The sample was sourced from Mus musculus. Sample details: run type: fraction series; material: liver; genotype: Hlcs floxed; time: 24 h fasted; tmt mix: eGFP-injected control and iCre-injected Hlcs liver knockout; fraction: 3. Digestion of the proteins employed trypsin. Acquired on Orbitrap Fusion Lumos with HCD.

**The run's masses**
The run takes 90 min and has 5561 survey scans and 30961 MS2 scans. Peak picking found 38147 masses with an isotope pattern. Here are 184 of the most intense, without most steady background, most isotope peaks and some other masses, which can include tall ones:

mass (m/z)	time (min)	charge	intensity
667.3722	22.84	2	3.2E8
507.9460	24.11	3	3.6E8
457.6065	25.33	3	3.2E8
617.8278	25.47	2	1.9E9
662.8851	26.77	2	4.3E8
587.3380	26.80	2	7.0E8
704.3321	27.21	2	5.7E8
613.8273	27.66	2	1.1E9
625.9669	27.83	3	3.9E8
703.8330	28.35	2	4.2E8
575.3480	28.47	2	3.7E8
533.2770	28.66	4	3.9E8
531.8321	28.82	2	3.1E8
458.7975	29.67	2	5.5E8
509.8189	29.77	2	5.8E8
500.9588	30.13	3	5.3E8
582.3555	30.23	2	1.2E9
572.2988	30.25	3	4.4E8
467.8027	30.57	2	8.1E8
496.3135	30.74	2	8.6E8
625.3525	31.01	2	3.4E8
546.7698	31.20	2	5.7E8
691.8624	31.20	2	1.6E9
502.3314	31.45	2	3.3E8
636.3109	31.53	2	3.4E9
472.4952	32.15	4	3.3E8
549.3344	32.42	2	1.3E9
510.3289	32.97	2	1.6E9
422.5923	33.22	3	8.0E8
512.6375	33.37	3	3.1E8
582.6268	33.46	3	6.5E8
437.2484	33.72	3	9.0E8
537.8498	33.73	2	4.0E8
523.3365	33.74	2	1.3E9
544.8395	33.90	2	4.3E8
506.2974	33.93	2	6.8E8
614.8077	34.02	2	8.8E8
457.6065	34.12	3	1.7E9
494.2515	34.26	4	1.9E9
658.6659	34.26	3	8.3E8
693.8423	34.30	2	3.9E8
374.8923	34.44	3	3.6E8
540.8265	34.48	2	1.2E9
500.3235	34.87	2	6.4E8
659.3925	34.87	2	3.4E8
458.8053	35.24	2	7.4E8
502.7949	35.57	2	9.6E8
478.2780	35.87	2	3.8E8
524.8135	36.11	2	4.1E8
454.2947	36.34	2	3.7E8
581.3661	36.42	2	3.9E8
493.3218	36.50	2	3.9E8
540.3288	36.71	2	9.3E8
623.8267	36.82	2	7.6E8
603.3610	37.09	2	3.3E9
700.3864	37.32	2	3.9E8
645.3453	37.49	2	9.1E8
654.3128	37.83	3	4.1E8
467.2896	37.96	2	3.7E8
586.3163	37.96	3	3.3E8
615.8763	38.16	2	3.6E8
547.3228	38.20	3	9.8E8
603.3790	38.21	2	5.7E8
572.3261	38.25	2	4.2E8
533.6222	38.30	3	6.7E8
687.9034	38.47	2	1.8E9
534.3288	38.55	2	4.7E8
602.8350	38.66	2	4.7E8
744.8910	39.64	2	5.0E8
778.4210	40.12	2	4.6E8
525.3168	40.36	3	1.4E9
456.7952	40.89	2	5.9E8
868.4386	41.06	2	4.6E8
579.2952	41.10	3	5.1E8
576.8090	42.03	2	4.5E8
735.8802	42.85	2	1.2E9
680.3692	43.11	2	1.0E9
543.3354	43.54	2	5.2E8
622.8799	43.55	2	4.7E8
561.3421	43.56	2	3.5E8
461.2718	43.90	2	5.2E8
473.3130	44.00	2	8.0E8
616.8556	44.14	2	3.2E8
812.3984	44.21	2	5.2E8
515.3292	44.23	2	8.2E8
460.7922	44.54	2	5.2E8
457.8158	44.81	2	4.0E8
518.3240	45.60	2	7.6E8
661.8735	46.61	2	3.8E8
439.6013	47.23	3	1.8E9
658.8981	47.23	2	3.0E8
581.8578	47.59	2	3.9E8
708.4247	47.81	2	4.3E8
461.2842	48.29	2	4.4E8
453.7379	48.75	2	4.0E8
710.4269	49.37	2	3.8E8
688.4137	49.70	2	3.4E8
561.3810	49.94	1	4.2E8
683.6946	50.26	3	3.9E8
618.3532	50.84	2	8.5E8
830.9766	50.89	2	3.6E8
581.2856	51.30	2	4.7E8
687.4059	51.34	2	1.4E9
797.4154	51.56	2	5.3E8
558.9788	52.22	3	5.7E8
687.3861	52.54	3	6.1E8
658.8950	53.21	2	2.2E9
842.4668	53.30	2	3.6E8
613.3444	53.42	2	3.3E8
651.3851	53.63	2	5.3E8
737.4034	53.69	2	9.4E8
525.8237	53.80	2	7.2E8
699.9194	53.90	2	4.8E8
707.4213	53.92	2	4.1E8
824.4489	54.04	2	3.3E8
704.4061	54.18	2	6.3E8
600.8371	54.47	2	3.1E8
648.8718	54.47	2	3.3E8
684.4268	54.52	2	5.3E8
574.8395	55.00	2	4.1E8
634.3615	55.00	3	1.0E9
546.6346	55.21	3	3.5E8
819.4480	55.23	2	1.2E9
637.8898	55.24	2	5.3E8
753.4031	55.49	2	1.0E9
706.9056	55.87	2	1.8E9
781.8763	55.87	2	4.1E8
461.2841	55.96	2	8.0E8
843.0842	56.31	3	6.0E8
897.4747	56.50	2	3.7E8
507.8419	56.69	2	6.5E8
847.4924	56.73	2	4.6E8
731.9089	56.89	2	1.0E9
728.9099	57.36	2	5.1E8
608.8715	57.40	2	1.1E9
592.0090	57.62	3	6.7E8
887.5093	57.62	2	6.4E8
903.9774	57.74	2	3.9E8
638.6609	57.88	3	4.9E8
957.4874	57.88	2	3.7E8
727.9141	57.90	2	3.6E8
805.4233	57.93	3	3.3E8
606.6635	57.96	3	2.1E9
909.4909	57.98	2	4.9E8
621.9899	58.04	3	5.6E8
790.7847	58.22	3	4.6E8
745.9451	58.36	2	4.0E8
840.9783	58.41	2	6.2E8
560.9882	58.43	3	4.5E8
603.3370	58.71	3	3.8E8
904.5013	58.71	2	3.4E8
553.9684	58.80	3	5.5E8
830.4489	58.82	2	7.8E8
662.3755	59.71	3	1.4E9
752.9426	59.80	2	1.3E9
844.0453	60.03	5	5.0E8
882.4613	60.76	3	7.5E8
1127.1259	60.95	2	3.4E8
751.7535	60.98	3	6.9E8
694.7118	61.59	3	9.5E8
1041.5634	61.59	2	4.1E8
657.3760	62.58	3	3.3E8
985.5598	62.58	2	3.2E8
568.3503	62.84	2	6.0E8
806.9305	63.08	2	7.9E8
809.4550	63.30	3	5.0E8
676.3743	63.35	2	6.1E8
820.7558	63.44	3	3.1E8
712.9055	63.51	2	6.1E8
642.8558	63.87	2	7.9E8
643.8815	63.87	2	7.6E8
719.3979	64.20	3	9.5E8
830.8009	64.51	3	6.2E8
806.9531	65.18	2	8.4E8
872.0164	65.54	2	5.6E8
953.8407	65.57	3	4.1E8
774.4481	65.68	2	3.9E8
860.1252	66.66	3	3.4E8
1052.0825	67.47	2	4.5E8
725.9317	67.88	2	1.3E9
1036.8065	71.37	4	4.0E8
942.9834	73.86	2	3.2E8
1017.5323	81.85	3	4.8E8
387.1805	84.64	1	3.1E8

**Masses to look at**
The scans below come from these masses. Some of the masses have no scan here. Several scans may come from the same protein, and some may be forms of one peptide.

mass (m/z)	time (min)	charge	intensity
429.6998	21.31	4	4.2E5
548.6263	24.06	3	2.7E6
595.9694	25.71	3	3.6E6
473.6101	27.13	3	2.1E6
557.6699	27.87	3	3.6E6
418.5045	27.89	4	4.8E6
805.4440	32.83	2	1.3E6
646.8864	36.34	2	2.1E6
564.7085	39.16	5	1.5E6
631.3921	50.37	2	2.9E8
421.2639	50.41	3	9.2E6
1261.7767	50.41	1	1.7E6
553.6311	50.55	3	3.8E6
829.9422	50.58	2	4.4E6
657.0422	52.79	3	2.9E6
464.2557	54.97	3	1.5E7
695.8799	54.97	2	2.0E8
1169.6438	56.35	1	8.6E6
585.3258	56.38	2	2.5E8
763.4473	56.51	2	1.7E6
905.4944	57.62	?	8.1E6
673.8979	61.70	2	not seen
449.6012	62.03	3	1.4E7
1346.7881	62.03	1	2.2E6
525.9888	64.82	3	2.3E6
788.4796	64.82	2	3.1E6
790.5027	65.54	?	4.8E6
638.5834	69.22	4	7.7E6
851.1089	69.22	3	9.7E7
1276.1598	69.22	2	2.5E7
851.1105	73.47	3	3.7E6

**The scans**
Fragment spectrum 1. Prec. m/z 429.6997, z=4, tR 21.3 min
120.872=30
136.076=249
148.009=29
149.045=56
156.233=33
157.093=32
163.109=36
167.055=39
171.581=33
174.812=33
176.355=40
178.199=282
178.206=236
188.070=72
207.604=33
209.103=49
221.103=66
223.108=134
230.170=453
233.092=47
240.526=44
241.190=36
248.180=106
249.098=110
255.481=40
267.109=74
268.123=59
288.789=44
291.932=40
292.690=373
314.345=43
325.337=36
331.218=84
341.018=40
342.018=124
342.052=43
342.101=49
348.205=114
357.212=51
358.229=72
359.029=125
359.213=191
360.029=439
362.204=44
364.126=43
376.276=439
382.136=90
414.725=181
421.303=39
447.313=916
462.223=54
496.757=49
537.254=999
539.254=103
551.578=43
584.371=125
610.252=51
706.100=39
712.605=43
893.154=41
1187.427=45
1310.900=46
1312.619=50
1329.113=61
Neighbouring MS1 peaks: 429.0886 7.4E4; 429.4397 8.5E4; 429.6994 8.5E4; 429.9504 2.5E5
Fragment annotation: none made
Candidate: none found

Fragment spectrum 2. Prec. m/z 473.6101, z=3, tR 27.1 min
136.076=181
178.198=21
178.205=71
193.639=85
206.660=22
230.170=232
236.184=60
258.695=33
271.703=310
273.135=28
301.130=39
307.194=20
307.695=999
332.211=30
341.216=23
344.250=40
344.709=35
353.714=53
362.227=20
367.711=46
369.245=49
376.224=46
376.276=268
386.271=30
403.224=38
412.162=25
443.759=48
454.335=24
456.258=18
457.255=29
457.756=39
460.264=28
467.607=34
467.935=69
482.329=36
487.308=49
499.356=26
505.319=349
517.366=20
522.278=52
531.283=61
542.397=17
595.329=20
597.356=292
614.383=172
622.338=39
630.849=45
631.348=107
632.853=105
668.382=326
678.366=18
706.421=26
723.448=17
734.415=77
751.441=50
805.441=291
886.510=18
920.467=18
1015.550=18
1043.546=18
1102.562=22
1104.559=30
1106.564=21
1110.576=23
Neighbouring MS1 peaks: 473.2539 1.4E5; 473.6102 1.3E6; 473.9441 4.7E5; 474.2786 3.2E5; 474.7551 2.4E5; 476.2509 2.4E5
Fragment annotation: 376.28 = y1+ | 505.32 = y2+ | 668.38 = y3+ | 805.44 = y4+ | 403.22 = y4++ | 920.47 = y5+ | 386.27 = b1+ | 193.64 = b1++ | 499.36 = b2+ | 614.38 = b3+ | 307.70 = b3++ | 751.44 = b4+ | 376.22 = b4++ | 457.76 = b5++ | 1043.55 = b6+ | 522.28 = b6++ | 487.31 = y2-H2O+ | 1015.55 = y6-H2O+ | 482.33 = b2-NH3+ | 597.36 = b3-NH3+ | 734.42 = b4-NH3+ | 367.71 = b4-NH3++ | 723.45 = a4+ | 467.61 = prec-H2O+++ | 467.94 = prec-NH3+++ | 273.14 = int(HY-CO) | 301.13 = int(HY) | 136.08 = Y immonium | 230.17 = whole tag
Candidate: [TMT6plex]-RLDHYEK[TMT6plex]
Reliability: near certain, 99%

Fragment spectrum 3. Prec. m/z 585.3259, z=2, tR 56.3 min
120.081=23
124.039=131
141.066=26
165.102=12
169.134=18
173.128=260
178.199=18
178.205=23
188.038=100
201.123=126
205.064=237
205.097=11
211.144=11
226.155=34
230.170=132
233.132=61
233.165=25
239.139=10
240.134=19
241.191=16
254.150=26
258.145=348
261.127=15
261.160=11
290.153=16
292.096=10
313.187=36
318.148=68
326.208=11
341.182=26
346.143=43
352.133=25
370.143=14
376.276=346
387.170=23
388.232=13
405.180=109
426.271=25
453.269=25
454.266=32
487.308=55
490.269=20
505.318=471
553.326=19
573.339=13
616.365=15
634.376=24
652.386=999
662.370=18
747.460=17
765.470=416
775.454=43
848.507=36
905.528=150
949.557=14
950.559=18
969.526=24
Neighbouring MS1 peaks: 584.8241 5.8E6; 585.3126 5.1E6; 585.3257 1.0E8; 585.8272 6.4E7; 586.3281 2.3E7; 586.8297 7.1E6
Fragment annotation: 376.28 = y1+ | 505.32 = y2+ | 652.39 = y3+ | 765.47 = y4+ | 969.53 = y6+ | 201.12 = b2+ | 258.15 = b3+ | 405.18 = b4+ | 487.31 = y2-H2O+ | 634.38 = y3-H2O+ | 747.46 = y4-H2O+ | 848.51 = y5-CH4SO+ | 905.53 = y6-CH4SO+ | 240.13 = b3-H2O+ | 341.18 = b4-CH4SO+ | 387.17 = b4-H2O+ | 454.27 = b5-CH4SO+ | 173.13 = a2+ | 553.33 = prec-CH4SO++ | 205.06 = int(GM[Oxidation]) | 233.13 = int(M[Oxidation]I-CO) | 233.17 = int(IF-CO) | 261.13 = int(M[Oxidation]I) | 261.16 = int(IF) | 318.15 = int(LGM[Oxidation]) | 120.08 = F immonium | 230.17 = whole tag
Candidate: SLGM[Oxidation]IFEK[TMT6plex]
Reliability: near certain, 99%

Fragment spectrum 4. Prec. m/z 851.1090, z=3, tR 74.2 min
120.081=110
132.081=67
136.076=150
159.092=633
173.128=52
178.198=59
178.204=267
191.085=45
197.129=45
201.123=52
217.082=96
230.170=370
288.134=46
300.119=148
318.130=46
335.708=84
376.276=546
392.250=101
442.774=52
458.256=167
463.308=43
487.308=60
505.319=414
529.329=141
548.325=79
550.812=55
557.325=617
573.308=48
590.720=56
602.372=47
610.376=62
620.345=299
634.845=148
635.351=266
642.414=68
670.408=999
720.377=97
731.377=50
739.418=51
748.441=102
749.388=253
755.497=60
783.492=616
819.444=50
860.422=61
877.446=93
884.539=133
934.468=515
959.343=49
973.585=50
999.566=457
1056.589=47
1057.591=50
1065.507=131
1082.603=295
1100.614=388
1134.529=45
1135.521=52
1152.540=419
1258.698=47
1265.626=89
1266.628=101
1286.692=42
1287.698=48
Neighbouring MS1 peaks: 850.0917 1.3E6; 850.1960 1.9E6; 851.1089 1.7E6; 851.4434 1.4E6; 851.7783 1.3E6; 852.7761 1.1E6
Fragment annotation: 376.28 = y1+ | 505.32 = y2+ | 620.35 = y3+ | 749.39 = y4+ | 877.45 = y5+ | 934.47 = y6+ | 1065.51 = y7+ | 1152.54 = y8+ | 1265.63 = y9+ | 458.26 = b3+ | 557.33 = b4+ | 670.41 = b5+ | 783.49 = b6+ | 884.54 = b7+ | 999.57 = b8+ | 1100.61 = b9+ | 1286.69 = b10+ | 487.31 = y2-H2O+ | 731.38 = y4-H2O+ | 860.42 = y5-NH3+ | 1134.53 = y8-H2O+ | 1135.52 = y8-NH3+ | 1082.60 = b9-H2O+ | 529.33 = a4+ | 642.41 = a5+ | 755.50 = a6+ | 1258.70 = a10+ | 173.13 = int(IS-CO) | 201.12 = int(IS) | 217.08 = int(TD) | 288.13 = int(TW) | 300.12 = int(TDT-H2O) | 318.13 = int(TDT) | 159.09 = W immonium | 230.17 = whole tag | 1266.63 = y9+ M+1 | 1287.70 = b10+ M+1
Candidate: [TMT6plex]-GGNVLITDTWISMGQEDEK[TMT6plex]
Reliability: near certain, 99%

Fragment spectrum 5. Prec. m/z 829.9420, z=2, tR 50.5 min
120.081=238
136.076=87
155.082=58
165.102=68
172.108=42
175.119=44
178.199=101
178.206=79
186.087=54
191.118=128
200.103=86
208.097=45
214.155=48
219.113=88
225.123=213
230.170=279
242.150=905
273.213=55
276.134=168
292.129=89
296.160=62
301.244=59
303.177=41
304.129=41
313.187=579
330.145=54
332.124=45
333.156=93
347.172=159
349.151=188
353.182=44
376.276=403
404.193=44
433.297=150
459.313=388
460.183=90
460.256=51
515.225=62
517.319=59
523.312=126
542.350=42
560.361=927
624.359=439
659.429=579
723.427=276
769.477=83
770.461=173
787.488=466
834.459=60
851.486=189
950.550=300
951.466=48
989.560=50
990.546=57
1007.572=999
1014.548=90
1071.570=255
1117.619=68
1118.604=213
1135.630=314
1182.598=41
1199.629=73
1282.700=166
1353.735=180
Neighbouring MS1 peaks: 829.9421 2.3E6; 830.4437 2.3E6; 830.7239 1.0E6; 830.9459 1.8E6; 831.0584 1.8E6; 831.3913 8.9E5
Fragment annotation: 376.28 = y1+ | 523.31 = y2+ | 624.36 = y3+ | 723.43 = y4+ | 851.49 = y5+ | 1014.55 = y6+ | 1071.57 = y7+ | 1199.63 = y8+ | 242.15 = b2+ | 313.19 = b3+ | 460.26 = b4+ | 459.31 = y2-CH4SO+ | 560.36 = y3-CH4SO+ | 659.43 = y4-CH4SO+ | 787.49 = y5-CH4SO+ | 834.46 = y5-NH3+ | 950.55 = y6-CH4SO+ | 1007.57 = y7-CH4SO+ | 1135.63 = y8-CH4SO+ | 1182.60 = y8-NH3+ | 1282.70 = y9-CH4SO+ | 1353.74 = y10-CH4SO+ | 225.12 = b2-NH3+ | 296.16 = b3-NH3+ | 214.16 = a2+ | 333.16 = int(FQG) | 347.17 = int(QAF) | 349.15 = int(QGY) | 404.19 = int(AFQG) | 120.08 = F immonium | 136.08 = Y immonium | 230.17 = whole tag
Candidate: LQAFQGYQVTM[Oxidation]K[TMT6plex]
Reliability: near certain, 99%

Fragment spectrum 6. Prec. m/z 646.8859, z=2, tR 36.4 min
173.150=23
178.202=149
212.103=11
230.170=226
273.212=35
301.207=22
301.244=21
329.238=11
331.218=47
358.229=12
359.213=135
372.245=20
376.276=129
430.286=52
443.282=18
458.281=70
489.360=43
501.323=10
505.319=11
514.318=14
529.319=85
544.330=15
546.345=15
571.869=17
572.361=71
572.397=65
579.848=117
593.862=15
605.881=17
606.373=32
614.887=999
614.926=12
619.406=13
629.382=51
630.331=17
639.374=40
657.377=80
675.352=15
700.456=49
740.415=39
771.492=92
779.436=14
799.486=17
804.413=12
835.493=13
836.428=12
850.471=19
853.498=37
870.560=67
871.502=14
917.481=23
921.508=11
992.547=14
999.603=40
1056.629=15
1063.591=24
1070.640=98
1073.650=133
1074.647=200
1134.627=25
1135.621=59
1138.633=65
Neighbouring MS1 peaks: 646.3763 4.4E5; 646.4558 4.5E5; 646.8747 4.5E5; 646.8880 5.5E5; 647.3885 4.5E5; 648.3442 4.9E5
Fragment annotation: 376.28 = y1+ | 489.36 = y2+ | 835.49 = y5+ | 359.21 = b1+ | 458.28 = b2+ | 529.32 = b3+ | 657.38 = b4+ | 804.41 = b5+ | 572.40 = y3-CH4SO+ | 700.46 = y4-CH4SO+ | 771.49 = y5-CH4SO+ | 870.56 = y6-CH4SO+ | 740.42 = b5-CH4SO+ | 853.50 = b6-CH4SO+ | 331.22 = a1+ | 430.29 = a2+ | 501.32 = a3+ | 629.38 = a4+ | 614.89 = prec-CH4SO++ | 230.17 = whole tag
Candidate: [TMT6plex]-EVAQM[Oxidation]LK[TMT6plex]
Reliability: near certain, 99%

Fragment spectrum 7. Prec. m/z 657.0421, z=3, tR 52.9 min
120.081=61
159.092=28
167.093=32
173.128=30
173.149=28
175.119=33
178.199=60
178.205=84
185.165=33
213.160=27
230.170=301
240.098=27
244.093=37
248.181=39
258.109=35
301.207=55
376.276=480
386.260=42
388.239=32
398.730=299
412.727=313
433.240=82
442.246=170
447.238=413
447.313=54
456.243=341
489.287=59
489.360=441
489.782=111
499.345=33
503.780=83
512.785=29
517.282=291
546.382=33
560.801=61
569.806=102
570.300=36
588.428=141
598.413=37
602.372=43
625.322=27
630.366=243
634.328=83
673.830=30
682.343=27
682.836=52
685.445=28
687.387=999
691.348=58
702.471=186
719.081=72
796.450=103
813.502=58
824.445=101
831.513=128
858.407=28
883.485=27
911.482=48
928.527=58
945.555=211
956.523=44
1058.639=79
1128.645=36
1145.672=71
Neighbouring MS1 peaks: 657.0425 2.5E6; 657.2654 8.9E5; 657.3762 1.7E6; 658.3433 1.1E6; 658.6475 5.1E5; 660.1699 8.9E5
Fragment annotation: 376.28 = y1+ | 489.36 = y2+ | 588.43 = y3+ | 702.47 = y4+ | 831.51 = y5+ | 945.56 = y6+ | 1058.64 = y7+ | 1145.67 = y8+ | 301.21 = b1+ | 388.24 = b2+ | 517.28 = b3+ | 630.37 = b4+ | 687.39 = b5+ | 824.45 = b6+ | 412.73 = b6++ | 911.48 = b7+ | 456.24 = b7++ | 512.79 = b8++ | 569.81 = b9++ | 634.33 = b10++ | 691.35 = b11++ | 685.45 = y4-NH3+ | 813.50 = y5-H2O+ | 928.53 = y6-NH3+ | 1128.65 = y8-NH3+ | 447.24 = b7-H2O++ | 503.78 = b8-H2O++ | 560.80 = b9-H2O++ | 625.32 = b10-H2O++ | 682.34 = b11-H2O++ | 682.84 = b11-NH3++ | 489.29 = a3+ | 602.37 = a4+ | 796.45 = a6+ | 883.49 = a7+ | 185.17 = int(VL-CO) | 213.16 = int(VL) | 244.09 = int(NE) | 230.17 = whole tag
Candidate: [TMT6plex]-ASELGHSLNENVLK[TMT6plex]
Reliability: near certain, 99%

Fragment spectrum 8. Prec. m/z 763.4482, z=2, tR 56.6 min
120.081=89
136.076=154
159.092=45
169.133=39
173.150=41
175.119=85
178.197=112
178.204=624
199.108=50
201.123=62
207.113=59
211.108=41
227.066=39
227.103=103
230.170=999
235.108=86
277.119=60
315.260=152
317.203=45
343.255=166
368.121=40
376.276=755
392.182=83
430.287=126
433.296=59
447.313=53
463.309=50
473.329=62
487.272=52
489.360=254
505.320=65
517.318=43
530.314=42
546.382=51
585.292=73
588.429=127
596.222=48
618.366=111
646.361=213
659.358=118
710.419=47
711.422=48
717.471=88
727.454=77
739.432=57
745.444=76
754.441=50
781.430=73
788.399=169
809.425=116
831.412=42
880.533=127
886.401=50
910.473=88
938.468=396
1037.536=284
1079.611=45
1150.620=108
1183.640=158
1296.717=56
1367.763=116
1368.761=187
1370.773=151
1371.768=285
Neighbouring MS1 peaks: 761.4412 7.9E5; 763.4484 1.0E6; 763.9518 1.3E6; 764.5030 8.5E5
Fragment annotation: 376.28 = y1+ | 489.36 = y2+ | 588.43 = y3+ | 717.47 = y4+ | 880.53 = y5+ | 1183.64 = y8+ | 343.26 = b1+ | 430.29 = b2+ | 517.32 = b3+ | 646.36 = b4+ | 809.43 = b5+ | 938.47 = b6+ | 1037.54 = b7+ | 1150.62 = b8+ | 315.26 = a1+ | 618.37 = a4+ | 781.43 = a5+ | 910.47 = a6+ | 754.44 = prec-H2O++ | 392.18 = int(YEV) | 136.08 = Y immonium | 230.17 = whole tag
Candidate: [TMT6plex]-LSSEYEVIK[TMT6plex]
Reliability: near certain, 99%

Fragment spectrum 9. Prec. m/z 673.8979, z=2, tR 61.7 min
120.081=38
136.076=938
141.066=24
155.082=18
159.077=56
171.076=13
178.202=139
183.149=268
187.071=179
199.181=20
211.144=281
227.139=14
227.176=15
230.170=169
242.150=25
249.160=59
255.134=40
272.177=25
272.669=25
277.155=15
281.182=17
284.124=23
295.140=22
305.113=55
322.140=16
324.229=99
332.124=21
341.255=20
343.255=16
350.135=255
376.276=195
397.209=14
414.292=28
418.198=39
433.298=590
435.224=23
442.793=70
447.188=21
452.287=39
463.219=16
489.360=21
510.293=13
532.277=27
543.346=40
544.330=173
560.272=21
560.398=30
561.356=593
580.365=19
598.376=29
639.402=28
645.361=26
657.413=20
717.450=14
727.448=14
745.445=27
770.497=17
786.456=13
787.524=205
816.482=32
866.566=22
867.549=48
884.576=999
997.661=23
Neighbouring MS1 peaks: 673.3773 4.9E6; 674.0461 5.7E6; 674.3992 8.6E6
Fragment annotation: 376.28 = y1+ | 433.30 = y2+ | 561.36 = y3+ | 787.52 = y5+ | 884.58 = y6+ | 442.79 = y6++ | 997.66 = y7+ | 187.07 = b2+ | 350.14 = b3+ | 463.22 = b4+ | 560.27 = b5+ | 543.35 = y3-H2O+ | 544.33 = y3-NH3+ | 657.41 = y4-NH3+ | 770.50 = y5-NH3+ | 867.55 = y6-NH3+ | 332.12 = b3-H2O+ | 159.08 = a2+ | 322.14 = a3+ | 435.22 = a4+ | 532.28 = a5+ | 183.15 = int(LP-CO) | 199.18 = int(LL-CO) | 211.14 = int(LP) | 227.18 = int(LL) | 242.15 = int(LQ) | 249.16 = int(YL-CO) | 277.16 = int(YL) | 324.23 = int(LPL) | 452.29 = int(PLLQ) | 136.08 = Y immonium | 230.17 = whole tag
Candidate: GEYLPLLQGK[TMT6plex]
Reliability: near certain, 99%

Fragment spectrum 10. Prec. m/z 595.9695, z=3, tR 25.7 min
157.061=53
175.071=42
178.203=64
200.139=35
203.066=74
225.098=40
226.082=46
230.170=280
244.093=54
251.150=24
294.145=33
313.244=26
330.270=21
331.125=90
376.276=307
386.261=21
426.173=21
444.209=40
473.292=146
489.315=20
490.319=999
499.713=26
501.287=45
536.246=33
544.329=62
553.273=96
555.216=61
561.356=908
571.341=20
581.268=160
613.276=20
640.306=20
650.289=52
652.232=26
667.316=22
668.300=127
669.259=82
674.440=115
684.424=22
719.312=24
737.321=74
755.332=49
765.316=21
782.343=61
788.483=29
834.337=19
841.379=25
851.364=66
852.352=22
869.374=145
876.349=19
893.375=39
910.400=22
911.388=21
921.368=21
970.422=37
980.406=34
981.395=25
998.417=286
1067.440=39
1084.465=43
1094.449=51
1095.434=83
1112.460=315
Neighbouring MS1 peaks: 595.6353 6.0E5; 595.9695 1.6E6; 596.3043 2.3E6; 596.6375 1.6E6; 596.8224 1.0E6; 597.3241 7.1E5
Fragment annotation: 376.28 = y1+ | 490.32 = y2+ | 561.36 = y3+ | 674.44 = y4+ | 788.48 = y5+ | 203.07 = b2+ | 331.13 = b3+ | 444.21 = b4+ | 581.27 = b5+ | 668.30 = b6+ | 755.33 = b7+ | 869.37 = b8+ | 998.42 = b9+ | 499.71 = b9++ | 1112.46 = b10+ | 613.28 = b11++ | 473.29 = y2-NH3+ | 544.33 = y3-NH3+ | 650.29 = b6-H2O+ | 737.32 = b7-H2O+ | 851.36 = b8-H2O+ | 852.35 = b8-NH3+ | 980.41 = b9-H2O+ | 981.40 = b9-NH3+ | 1094.45 = b10-H2O+ | 1095.43 = b10-NH3+ | 175.07 = a2+ | 553.27 = a5+ | 640.31 = a6+ | 841.38 = a8+ | 970.42 = a9+ | 1084.47 = a10+ | 225.10 = int(HS) | 244.09 = int(DQ) | 251.15 = int(LH) | 426.17 = int(HSSN) | 230.17 = whole tag
Candidate: SDQLHSSNENLANK[TMT6plex]
Reliability: near certain, 99%

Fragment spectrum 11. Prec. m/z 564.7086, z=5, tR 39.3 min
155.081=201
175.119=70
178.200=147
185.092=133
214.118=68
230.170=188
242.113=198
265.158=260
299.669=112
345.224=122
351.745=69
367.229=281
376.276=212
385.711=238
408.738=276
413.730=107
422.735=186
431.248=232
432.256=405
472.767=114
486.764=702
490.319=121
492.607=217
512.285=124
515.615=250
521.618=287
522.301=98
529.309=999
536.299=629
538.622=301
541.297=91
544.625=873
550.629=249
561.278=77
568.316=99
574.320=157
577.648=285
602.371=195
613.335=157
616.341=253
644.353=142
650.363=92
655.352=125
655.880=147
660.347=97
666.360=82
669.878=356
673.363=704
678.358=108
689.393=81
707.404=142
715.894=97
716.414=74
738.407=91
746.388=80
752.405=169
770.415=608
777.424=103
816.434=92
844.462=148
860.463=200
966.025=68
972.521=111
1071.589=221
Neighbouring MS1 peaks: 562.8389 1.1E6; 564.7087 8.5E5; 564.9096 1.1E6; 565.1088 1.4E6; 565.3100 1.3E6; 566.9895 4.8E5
Fragment annotation: 175.12 = y1+ | 345.22 = y3+ | 432.26 = y4+ | 529.31 = y5+ | 265.16 = y5++ | 616.34 = y6+ | 673.36 = y7+ | 770.42 = y8+ | 385.71 = y8++ | 367.23 = b1+ | 707.40 = b5+ | 844.46 = b6+ | 422.74 = b6++ | 972.52 = b7+ | 486.76 = b7++ | 1071.59 = b8+ | 536.30 = b8++ | 613.34 = b10++ | 669.88 = b11++ | 738.41 = b12++ | 492.61 = b12+++ | 521.62 = b13+++ | 550.63 = b14+++ | 650.36 = b17+++ | 512.29 = y5-NH3+ | 299.67 = y6-H2O++ | 655.35 = y7-H2O+ | 752.41 = y8-H2O+ | 689.39 = b5-H2O+ | 413.73 = b6-H2O++ | 816.43 = b14-H2O++ | 966.03 = b17-H2O++ | 155.08 = int(PG) | 185.09 = int(SP) | 242.11 = int(PGS) | 230.17 = whole tag
Candidate: [TMT6plex]-HPVGSHQVPGLHSSVVTTPGSPSLGR
Reliability: very likely, 95%

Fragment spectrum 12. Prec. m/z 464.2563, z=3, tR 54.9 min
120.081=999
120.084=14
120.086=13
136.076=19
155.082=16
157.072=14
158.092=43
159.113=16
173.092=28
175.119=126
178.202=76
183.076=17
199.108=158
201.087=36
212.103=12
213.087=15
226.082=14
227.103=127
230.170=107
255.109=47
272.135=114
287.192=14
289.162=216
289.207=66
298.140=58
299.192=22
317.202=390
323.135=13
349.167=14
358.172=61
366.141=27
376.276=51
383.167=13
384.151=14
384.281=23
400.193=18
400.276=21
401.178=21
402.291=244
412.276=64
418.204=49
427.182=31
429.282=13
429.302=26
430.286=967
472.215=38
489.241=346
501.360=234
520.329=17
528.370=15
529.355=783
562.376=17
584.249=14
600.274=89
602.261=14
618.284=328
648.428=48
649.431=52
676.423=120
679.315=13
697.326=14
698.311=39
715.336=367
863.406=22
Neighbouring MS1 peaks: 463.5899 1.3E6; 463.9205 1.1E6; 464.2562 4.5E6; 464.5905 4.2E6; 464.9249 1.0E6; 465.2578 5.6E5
Fragment annotation: 175.12 = y1+ | 289.16 = y2+ | 418.20 = y3+ | 489.24 = y4+ | 618.28 = y5+ | 715.34 = y6+ | 358.17 = y6++ | 317.20 = b1+ | 430.29 = b2+ | 529.36 = b3+ | 676.42 = b4+ | 158.09 = y1-NH3+ | 272.14 = y2-NH3+ | 400.19 = y3-H2O+ | 401.18 = y3-NH3+ | 472.22 = y4-NH3+ | 600.27 = y5-H2O+ | 697.33 = y6-H2O+ | 698.31 = y6-NH3+ | 349.17 = y6-H2O++ | 412.28 = b2-H2O+ | 289.21 = a1+ | 402.29 = a2+ | 501.36 = a3+ | 648.43 = a4+ | 173.09 = int(EA-CO) | 183.08 = int(EA-H2O) | 199.11 = int(PE-CO) | 201.09 = int(EA) | 227.10 = int(PE) | 298.14 = int(PEA) | 427.18 = int(PEAE) | 120.08 = F immonium | 230.17 = whole tag
Candidate: [TMT6plex]-SLVFPEAENR
Reliability: near certain, 99%

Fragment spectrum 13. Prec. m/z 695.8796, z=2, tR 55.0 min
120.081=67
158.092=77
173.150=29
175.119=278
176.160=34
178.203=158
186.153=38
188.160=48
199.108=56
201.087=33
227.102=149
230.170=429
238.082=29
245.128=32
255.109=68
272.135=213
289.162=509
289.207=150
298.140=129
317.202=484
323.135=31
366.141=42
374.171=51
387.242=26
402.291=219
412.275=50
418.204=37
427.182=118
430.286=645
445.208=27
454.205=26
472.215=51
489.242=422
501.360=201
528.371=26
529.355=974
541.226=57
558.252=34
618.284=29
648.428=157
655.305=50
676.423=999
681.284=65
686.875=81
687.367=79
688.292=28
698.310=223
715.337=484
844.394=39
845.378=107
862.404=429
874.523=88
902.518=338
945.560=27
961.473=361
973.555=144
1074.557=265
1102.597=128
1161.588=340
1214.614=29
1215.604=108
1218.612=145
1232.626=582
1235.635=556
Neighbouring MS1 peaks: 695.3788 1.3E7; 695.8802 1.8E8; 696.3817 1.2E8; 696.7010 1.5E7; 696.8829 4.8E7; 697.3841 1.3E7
Same neutral mass as scan 12, in a different charge state and at about the same time. Recurring here: that scan's b3+, b4+, y1+, y2+, y3+, y4+, y5+ and y6+.
Fragment annotation: 175.12 = y1+ | 289.16 = y2+ | 418.20 = y3+ | 489.24 = y4+ | 618.28 = y5+ | 715.34 = y6+ | 862.40 = y7+ | 961.47 = y8+ | 1074.56 = y9+ | 317.20 = b1+ | 430.29 = b2+ | 529.36 = b3+ | 676.42 = b4+ | 902.52 = b6+ | 973.56 = b7+ | 1102.60 = b8+ | 158.09 = y1-NH3+ | 272.14 = y2-NH3+ | 472.22 = y4-NH3+ | 698.31 = y6-NH3+ | 844.39 = y7-H2O+ | 845.38 = y7-NH3+ | 412.28 = b2-H2O+ | 289.21 = a1+ | 402.29 = a2+ | 501.36 = a3+ | 648.43 = a4+ | 874.52 = a6+ | 945.56 = a7+ | 686.88 = prec-H2O++ | 687.37 = prec-NH3++ | 199.11 = int(PE-CO) | 201.09 = int(EA) | 227.10 = int(PE) | 245.13 = int(FP) | 298.14 = int(PEA) | 374.17 = int(FPE) | 427.18 = int(PEAE) | 445.21 = int(FPEA) | 541.23 = int(PEAEN) | 120.08 = F immonium | 230.17 = whole tag
Candidate: [TMT6plex]-SLVFPEAENR
Reliability: near certain, 99%

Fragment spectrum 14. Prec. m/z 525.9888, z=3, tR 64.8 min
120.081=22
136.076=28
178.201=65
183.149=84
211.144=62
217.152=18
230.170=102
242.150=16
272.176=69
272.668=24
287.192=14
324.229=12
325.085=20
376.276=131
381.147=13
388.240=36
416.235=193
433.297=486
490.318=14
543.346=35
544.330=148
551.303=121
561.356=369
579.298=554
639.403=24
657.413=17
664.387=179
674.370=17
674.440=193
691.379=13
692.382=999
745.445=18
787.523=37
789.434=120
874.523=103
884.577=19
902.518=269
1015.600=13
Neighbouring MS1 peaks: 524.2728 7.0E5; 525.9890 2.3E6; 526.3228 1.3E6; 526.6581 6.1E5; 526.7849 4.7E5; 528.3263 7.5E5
Against scan 9, this peptide measures about 229.16 Da heavier. The peaks in common include that scan's y1+, y2+, y3+, y5+ and y6+. Shifted by that mass: scan 9's b2+ to 416.24, b3+ to 579.30, b4+ to 692.38, b5+ to 789.43.
Fragment annotation: 376.28 = y1+ | 433.30 = y2+ | 217.15 = y2++ | 561.36 = y3+ | 674.44 = y4+ | 787.52 = y5+ | 884.58 = y6+ | 287.19 = b1+ | 416.24 = b2+ | 579.30 = b3+ | 692.38 = b4+ | 789.43 = b5+ | 902.52 = b6+ | 1015.60 = b7+ | 543.35 = y3-H2O+ | 544.33 = y3-NH3+ | 272.67 = y3-NH3++ | 657.41 = y4-NH3+ | 674.37 = b4-H2O+ | 388.24 = a2+ | 551.30 = a3+ | 664.39 = a4+ | 874.52 = a6+ | 183.15 = int(LP-CO) | 211.14 = int(LP) | 242.15 = int(LQ) | 324.23 = int(LPL) | 136.08 = Y immonium | 230.17 = whole tag
Candidate: [TMT6plex]-GEYLPLLQGK[TMT6plex]
Reliability: near certain, 99%

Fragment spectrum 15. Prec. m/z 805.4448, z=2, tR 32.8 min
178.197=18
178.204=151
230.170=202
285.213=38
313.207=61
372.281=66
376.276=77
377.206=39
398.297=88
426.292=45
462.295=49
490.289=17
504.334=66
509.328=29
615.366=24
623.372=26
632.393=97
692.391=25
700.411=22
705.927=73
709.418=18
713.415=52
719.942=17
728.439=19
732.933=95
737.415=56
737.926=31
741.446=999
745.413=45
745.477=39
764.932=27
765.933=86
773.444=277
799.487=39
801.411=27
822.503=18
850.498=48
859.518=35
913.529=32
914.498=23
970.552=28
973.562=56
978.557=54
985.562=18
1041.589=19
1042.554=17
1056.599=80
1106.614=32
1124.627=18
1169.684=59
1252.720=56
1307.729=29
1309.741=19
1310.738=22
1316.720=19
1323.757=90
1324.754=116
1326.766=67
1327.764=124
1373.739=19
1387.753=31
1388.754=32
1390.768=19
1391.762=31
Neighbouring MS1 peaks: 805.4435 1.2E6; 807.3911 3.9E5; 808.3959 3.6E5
Fragment annotation: 376.28 = y1+ | 504.33 = y2+ | 632.39 = y3+ | 745.48 = y4+ | 859.52 = y5+ | 973.56 = y6+ | 377.21 = b1+ | 490.29 = b2+ | 615.37 = y3-NH3+ | 1056.60 = y7-CH4SO+ | 1169.68 = y8-CH4SO+ | 426.29 = b2-CH4SO+ | 801.41 = b5-CH4SO+ | 914.50 = b6-CH4SO+ | 1042.55 = b7-CH4SO+ | 462.30 = a2+ | 773.44 = prec-CH4SO++ | 230.17 = whole tag
Candidate: [TMT6plex]-M[Oxidation]IM[Oxidation]NNIQQK[TMT6plex]
Reliability: very likely, 90%

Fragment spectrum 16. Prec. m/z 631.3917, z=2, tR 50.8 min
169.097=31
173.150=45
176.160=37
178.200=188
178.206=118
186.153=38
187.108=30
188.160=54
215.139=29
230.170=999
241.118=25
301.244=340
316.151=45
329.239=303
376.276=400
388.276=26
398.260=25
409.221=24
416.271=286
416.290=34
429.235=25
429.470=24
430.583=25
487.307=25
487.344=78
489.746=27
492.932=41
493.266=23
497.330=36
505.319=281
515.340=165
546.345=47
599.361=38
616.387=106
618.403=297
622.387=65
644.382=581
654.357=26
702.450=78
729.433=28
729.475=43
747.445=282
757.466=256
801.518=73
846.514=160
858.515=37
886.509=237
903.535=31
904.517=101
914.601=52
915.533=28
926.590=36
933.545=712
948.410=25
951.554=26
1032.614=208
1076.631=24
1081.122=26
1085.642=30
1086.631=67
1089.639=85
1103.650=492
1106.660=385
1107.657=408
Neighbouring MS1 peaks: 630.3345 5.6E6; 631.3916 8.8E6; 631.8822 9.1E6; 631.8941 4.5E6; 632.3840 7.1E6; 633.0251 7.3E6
Fragment annotation: 376.28 = y1+ | 505.32 = y2+ | 618.40 = y3+ | 747.45 = y4+ | 846.51 = y5+ | 933.55 = y6+ | 329.24 = b1+ | 416.27 = b2+ | 515.34 = b3+ | 644.38 = b4+ | 757.47 = b5+ | 886.51 = b6+ | 487.31 = y2-H2O+ | 729.43 = y4-H2O+ | 915.53 = y6-H2O+ | 398.26 = b2-H2O+ | 497.33 = b3-H2O+ | 301.24 = a1+ | 388.28 = a2+ | 487.34 = a3+ | 616.39 = a4+ | 729.48 = a5+ | 858.52 = a6+ | 622.39 = prec-H2O++ | 169.10 = int(SV-H2O) | 187.11 = int(SV) | 316.15 = int(SVE) | 429.24 = int(SVEI) | 230.17 = whole tag
Candidate: [TMT6plex]-VSVEIEK[TMT6plex]
Reliability: very likely, 90%

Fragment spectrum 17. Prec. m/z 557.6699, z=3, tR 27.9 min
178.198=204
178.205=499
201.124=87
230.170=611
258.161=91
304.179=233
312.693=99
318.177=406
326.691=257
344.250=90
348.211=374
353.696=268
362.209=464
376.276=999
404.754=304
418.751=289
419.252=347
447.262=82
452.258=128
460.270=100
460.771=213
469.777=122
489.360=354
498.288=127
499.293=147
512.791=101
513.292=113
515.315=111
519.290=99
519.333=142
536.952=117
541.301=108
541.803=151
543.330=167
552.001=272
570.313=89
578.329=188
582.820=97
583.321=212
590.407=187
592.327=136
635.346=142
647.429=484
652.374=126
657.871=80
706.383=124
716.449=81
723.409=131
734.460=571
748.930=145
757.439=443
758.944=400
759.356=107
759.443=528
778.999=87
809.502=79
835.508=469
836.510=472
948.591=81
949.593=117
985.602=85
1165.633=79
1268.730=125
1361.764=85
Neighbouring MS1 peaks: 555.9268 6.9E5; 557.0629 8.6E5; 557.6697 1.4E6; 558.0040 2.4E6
Fragment annotation: 376.28 = y1+ | 489.36 = y2+ | 590.41 = y3+ | 647.43 = y4+ | 734.46 = y5+ | 835.51 = y6+ | 948.59 = y7+ | 515.32 = b2+ | 258.16 = b2++ | 652.37 = b3+ | 326.69 = b3++ | 723.41 = b4+ | 362.21 = b4++ | 418.75 = b5++ | 512.79 = b7++ | 541.30 = b8++ | 716.45 = y5-H2O+ | 498.29 = b2-NH3+ | 635.35 = b3-NH3+ | 318.18 = b3-NH3++ | 706.38 = b4-NH3+ | 353.70 = b4-NH3++ | 460.27 = b6-H2O++ | 582.82 = b9-H2O++ | 230.17 = whole tag | 513.29 = b7++ M+1 | 836.51 = y6+ M+1
Candidate: [TMT6plex]-REHALTSGTIK[TMT6plex]
Reliability: near certain, 99%

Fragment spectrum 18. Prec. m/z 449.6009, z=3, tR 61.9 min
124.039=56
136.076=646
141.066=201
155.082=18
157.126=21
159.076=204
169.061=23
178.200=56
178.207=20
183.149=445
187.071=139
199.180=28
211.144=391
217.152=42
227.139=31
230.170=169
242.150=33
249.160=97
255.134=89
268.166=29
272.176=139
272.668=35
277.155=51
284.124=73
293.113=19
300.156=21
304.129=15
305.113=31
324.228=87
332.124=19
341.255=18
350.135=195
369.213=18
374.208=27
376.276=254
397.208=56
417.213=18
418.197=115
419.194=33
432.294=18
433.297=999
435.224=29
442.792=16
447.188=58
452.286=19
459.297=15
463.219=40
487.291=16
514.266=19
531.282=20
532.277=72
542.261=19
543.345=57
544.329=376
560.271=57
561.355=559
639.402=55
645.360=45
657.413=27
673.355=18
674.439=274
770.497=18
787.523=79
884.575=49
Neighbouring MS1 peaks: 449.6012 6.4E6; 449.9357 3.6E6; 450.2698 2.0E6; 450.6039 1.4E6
The same neutral mass as scan 9, in a different charge state and at about the same time. Shared peaks include that scan's b4+, b5+, y1+, y2+, y3+, y5+, y6+ and y6++.
Fragment annotation: 376.28 = y1+ | 433.30 = y2+ | 217.15 = y2++ | 561.36 = y3+ | 674.44 = y4+ | 787.52 = y5+ | 884.58 = y6+ | 442.79 = y6++ | 187.07 = b2+ | 350.14 = b3+ | 463.22 = b4+ | 560.27 = b5+ | 673.36 = b6+ | 543.35 = y3-H2O+ | 544.33 = y3-NH3+ | 272.67 = y3-NH3++ | 657.41 = y4-NH3+ | 770.50 = y5-NH3+ | 169.06 = b2-H2O+ | 332.12 = b3-H2O+ | 542.26 = b5-H2O+ | 159.08 = a2+ | 435.22 = a4+ | 532.28 = a5+ | 645.36 = a6+ | 183.15 = int(LP-CO) | 211.14 = int(LP) | 242.15 = int(LQ) | 249.16 = int(YL-CO) | 277.16 = int(YL) | 293.11 = int(EY) | 324.23 = int(LPL) | 374.21 = int(YLP) | 452.29 = int(PLLQ) | 487.29 = int(YLPL) | 136.08 = Y immonium | 230.17 = whole tag
Candidate: GEYLPLLQGK[TMT6plex]
Reliability: near certain, 99%

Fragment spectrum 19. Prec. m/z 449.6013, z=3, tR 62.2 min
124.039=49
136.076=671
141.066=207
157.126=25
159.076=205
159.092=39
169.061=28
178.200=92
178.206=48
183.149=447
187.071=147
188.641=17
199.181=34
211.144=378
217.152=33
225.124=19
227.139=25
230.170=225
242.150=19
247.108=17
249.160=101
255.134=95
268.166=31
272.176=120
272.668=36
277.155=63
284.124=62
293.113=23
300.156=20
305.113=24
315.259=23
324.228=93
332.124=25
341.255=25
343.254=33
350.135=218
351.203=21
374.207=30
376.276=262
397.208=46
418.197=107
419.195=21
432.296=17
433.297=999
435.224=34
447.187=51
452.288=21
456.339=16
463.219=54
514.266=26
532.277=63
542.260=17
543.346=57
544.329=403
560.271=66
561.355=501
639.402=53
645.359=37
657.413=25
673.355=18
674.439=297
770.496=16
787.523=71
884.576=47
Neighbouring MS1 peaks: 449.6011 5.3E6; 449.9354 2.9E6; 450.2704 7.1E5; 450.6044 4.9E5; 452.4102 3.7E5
Same neutral mass as scan 9, in a different charge state and at about the same time. Recurring here: that scan's b3+, b4+, b5+, y1+, y2+, y3+, y5+ and y6+.
Fragment annotation: 376.28 = y1+ | 188.64 = y1++ | 433.30 = y2+ | 217.15 = y2++ | 561.36 = y3+ | 674.44 = y4+ | 787.52 = y5+ | 884.58 = y6+ | 187.07 = b2+ | 350.14 = b3+ | 463.22 = b4+ | 560.27 = b5+ | 673.36 = b6+ | 543.35 = y3-H2O+ | 544.33 = y3-NH3+ | 272.67 = y3-NH3++ | 657.41 = y4-NH3+ | 770.50 = y5-NH3+ | 169.06 = b2-H2O+ | 332.12 = b3-H2O+ | 542.26 = b5-H2O+ | 159.08 = a2+ | 435.22 = a4+ | 532.28 = a5+ | 645.36 = a6+ | 183.15 = int(LP-CO) | 211.14 = int(LP) | 242.15 = int(LQ) | 249.16 = int(YL-CO) | 277.16 = int(YL) | 293.11 = int(EY) | 324.23 = int(LPL) | 374.21 = int(YLP) | 452.29 = int(PLLQ) | 136.08 = Y immonium | 230.17 = whole tag
Candidate: GEYLPLLQGK[TMT6plex]
Reliability: near certain, 99%

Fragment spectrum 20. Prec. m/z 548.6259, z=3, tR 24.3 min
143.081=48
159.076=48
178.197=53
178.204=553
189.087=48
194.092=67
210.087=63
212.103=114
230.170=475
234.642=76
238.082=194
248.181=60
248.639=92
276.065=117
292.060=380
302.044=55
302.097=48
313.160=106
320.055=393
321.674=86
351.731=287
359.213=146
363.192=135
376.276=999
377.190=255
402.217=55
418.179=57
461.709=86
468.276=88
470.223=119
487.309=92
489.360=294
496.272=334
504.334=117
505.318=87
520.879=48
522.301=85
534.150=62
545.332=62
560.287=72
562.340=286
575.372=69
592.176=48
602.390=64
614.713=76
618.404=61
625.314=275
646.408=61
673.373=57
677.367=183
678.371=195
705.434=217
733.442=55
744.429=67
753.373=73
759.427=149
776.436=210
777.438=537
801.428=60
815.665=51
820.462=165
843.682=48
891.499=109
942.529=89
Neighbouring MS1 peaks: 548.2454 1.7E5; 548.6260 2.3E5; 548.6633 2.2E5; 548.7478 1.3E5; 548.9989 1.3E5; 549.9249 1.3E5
Fragment annotation: 376.28 = y1+ | 489.36 = y2+ | 618.40 = y3+ | 705.43 = y4+ | 820.46 = y5+ | 891.50 = y6+ | 359.21 = b1+ | 496.27 = b2+ | 248.64 = b2++ | 625.31 = b3+ | 313.16 = b3++ | 753.37 = b4+ | 377.19 = b4++ | 470.22 = b6++ | 402.22 = y5-NH3++ | 461.71 = b6-NH3++ | 468.28 = a2+ | 230.17 = whole tag
Candidate: [TMT6plex]-EHEQADSEIK[TMT6plex]
Reliability: near certain, 99%

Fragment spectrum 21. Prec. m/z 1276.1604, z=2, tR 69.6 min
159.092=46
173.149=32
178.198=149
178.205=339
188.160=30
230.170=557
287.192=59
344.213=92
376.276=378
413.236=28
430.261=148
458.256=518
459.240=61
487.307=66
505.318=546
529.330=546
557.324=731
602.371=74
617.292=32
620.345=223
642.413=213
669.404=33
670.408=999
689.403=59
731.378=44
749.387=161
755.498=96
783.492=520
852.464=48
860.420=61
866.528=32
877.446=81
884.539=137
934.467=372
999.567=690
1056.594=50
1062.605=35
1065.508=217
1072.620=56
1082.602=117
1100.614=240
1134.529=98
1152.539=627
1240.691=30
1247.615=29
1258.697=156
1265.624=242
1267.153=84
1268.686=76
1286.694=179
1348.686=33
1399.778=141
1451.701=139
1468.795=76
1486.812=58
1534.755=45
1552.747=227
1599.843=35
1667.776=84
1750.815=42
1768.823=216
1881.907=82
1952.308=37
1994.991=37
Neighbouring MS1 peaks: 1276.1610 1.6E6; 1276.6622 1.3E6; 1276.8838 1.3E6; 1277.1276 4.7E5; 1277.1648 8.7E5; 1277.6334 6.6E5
The same neutral mass as scan 4, at another charge, but 5 min earlier. Recurring here: scan 4's y2+, y3+, y4+, y5+, y6+, y7+, y8+ and y9+.
Fragment annotation: 376.28 = y1+ | 505.32 = y2+ | 620.35 = y3+ | 749.39 = y4+ | 877.45 = y5+ | 934.47 = y6+ | 1065.51 = y7+ | 1152.54 = y8+ | 1265.62 = y9+ | 1451.70 = y10+ | 1552.75 = y11+ | 1667.78 = y12+ | 1768.82 = y13+ | 1881.91 = y14+ | 1994.99 = y15+ | 287.19 = b1+ | 344.21 = b2+ | 458.26 = b3+ | 557.32 = b4+ | 670.41 = b5+ | 783.49 = b6+ | 884.54 = b7+ | 999.57 = b8+ | 1100.61 = b9+ | 1286.69 = b10+ | 1399.78 = b11+ | 1486.81 = b12+ | 487.31 = y2-H2O+ | 731.38 = y4-H2O+ | 860.42 = y5-NH3+ | 1134.53 = y8-H2O+ | 1247.62 = y9-H2O+ | 1750.82 = y13-H2O+ | 866.53 = b7-H2O+ | 1082.60 = b9-H2O+ | 1268.69 = b10-H2O+ | 1468.80 = b12-H2O+ | 1599.84 = b13-H2O+ | 430.26 = a3+ | 529.33 = a4+ | 642.41 = a5+ | 755.50 = a6+ | 1072.62 = a9+ | 1258.70 = a10+ | 1267.15 = prec-H2O++ | 159.09 = W immonium | 230.17 = whole tag
Candidate: [TMT6plex]-GGNVLITDTWISMGQEDEK[TMT6plex]
Reliability: near certain, 99%

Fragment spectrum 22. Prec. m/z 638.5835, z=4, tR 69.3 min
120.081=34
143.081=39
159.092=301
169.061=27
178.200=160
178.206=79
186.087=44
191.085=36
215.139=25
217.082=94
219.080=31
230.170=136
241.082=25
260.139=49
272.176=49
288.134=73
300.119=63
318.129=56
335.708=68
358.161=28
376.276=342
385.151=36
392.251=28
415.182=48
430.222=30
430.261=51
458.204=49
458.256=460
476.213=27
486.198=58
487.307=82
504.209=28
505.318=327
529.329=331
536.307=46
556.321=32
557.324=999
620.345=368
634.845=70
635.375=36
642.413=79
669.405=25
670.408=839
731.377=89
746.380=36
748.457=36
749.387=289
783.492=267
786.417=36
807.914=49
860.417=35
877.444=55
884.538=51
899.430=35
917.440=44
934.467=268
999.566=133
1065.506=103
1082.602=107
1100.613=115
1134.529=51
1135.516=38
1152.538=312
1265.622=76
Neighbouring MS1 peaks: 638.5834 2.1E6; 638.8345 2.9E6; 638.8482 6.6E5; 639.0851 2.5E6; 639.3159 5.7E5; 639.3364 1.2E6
Same neutral mass as scan 4, in a different charge state, but 5 min earlier. Recurring here: that scan's y2+, y3+, y4+, y5+, y6+, y7+, y8+ and y9+.
Fragment annotation: 376.28 = y1+ | 505.32 = y2+ | 620.35 = y3+ | 749.39 = y4+ | 877.44 = y5+ | 934.47 = y6+ | 1065.51 = y7+ | 1152.54 = y8+ | 1265.62 = y9+ | 458.26 = b3+ | 557.32 = b4+ | 670.41 = b5+ | 783.49 = b6+ | 884.54 = b7+ | 999.57 = b8+ | 1100.61 = b9+ | 487.31 = y2-H2O+ | 731.38 = y4-H2O+ | 860.42 = y5-NH3+ | 430.22 = y5-H2O++ | 917.44 = y6-NH3+ | 1134.53 = y8-H2O+ | 1135.52 = y8-NH3+ | 1082.60 = b9-H2O+ | 430.26 = a3+ | 529.33 = a4+ | 642.41 = a5+ | 186.09 = int(GQ) | 191.09 = int(SM-CO) | 215.14 = int(IT) | 217.08 = int(TD) | 219.08 = int(SM) | 260.14 = int(TW-CO) | 288.13 = int(TW) | 300.12 = int(TDT-H2O) | 318.13 = int(TDT) | 504.21 = int(TDTW) | 159.09 = W immonium | 230.17 = whole tag
Candidate: [TMT6plex]-GGNVLITDTWISMGQEDEK[TMT6plex]
Reliability: near certain, 99%

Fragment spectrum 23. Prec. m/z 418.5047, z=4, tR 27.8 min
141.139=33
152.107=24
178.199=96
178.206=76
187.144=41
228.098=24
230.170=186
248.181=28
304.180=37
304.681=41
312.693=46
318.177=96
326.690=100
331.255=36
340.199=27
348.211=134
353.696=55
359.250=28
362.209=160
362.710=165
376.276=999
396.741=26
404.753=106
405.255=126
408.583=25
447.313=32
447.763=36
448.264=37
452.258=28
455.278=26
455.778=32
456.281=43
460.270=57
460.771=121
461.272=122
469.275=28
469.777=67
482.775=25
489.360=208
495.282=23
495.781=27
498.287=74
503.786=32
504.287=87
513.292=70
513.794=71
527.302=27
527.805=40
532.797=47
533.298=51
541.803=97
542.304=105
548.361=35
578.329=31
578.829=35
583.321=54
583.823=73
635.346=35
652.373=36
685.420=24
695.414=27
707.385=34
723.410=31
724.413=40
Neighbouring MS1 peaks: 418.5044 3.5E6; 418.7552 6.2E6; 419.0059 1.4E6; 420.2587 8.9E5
Same neutral mass as scan 17, in a different charge state and at about the same time. The peaks in common include that scan's b3+, b3++, b4+, b4++, y1+ and y2+.
Fragment annotation: 376.28 = y1+ | 489.36 = y2+ | 652.37 = b3+ | 326.69 = b3++ | 723.41 = b4+ | 362.21 = b4++ | 469.28 = b6++ | 359.25 = y1-NH3+ | 498.29 = b2-NH3+ | 635.35 = b3-NH3+ | 318.18 = b3-NH3++ | 353.70 = b4-NH3++ | 460.27 = b6-H2O++ | 503.79 = b7-H2O++ | 695.41 = a4+ | 230.17 = whole tag
Candidate: [TMT6plex]-REHALTSGTIK[TMT6plex]
Reliability: near certain, 99%

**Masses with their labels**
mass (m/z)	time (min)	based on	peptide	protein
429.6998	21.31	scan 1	no label	-
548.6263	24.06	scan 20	[TMT6plex]-EHEQADSEIK[TMT6plex]	Trip11
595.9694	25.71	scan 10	SDQLHSSNENLANK[TMT6plex]	Trip11
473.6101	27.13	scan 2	[TMT6plex]-RLDHYEK[TMT6plex]	Sec24d
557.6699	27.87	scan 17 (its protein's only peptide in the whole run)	[TMT6plex]-REHALTSGTIK[TMT6plex]	Eloc (rests on one peptide)
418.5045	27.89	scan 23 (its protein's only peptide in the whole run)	[TMT6plex]-REHALTSGTIK[TMT6plex]	Eloc (rests on one peptide)
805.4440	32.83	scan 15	[TMT6plex]-M[Oxidation]IM[Oxidation]NNIQQK[TMT6plex]	Sec24d
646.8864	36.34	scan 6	[TMT6plex]-EVAQM[Oxidation]LK[TMT6plex]	Tns1
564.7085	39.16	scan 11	[TMT6plex]-HPVGSHQVPGLHSSVVTTPGSPSLGR	Tns1
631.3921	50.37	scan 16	[TMT6plex]-VSVEIEK[TMT6plex]	-
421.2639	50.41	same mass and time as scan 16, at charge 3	[TMT6plex]-VSVEIEK[TMT6plex]	-
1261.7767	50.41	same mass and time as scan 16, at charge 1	[TMT6plex]-VSVEIEK[TMT6plex]	-
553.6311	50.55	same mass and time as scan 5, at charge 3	LQAFQGYQVTM[Oxidation]K[TMT6plex]	Otc
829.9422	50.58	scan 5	LQAFQGYQVTM[Oxidation]K[TMT6plex]	Otc
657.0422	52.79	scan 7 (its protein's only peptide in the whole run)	[TMT6plex]-ASELGHSLNENVLK[TMT6plex]	Arfgap1 (rests on one peptide)
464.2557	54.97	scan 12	[TMT6plex]-SLVFPEAENR	Otc
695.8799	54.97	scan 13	[TMT6plex]-SLVFPEAENR	Otc
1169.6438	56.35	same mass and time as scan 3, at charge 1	SLGM[Oxidation]IFEK[TMT6plex]	Otc
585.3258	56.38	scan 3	SLGM[Oxidation]IFEK[TMT6plex]	Otc
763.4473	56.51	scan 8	[TMT6plex]-LSSEYEVIK[TMT6plex]	Trip11
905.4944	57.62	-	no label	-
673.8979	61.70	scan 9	GEYLPLLQGK[TMT6plex]	Otc
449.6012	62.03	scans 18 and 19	GEYLPLLQGK[TMT6plex]	Otc
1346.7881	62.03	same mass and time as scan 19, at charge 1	GEYLPLLQGK[TMT6plex]	Otc
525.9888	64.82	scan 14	[TMT6plex]-GEYLPLLQGK[TMT6plex]	Otc
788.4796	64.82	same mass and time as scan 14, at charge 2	[TMT6plex]-GEYLPLLQGK[TMT6plex]	Otc
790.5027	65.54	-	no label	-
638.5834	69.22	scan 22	[TMT6plex]-GGNVLITDTWISMGQEDEK[TMT6plex]	Otc
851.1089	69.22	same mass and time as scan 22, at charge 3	[TMT6plex]-GGNVLITDTWISMGQEDEK[TMT6plex]	Otc
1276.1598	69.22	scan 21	[TMT6plex]-GGNVLITDTWISMGQEDEK[TMT6plex]	Otc
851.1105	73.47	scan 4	[TMT6plex]-GGNVLITDTWISMGQEDEK[TMT6plex]	Otc

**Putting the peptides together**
- Scans 2 and 15: 2 peptides of SEC24 homolog D, COPII coat complex component (Sec24d, Q6NXL1). These scans cover residues 408-414 and 972-980 of its 1032 residues.
- Scans 3, 4, 5, 9, 12, 13, 14, 18, 19, 21 and 22: 5 peptides of Ornithine transcarbamylase, mitochondrial (Otc, P11725). These scans cover residues 71-88, 256-274, 278-289 and 321-330 of its 354 residues.
- Scans 6 and 11: 2 peptides of Tensin-1 (Tns1, E9Q0S6). These scans cover residues 213-219 and 1403-1428 of its 1888 residues.
- Scans 8, 10 and 20: 3 peptides of Thyroid hormone receptor interactor 11 (Trip11, B2RY51). These scans cover residues 448-456, 1384-1393 and 1417-1430 of its 1976 residues.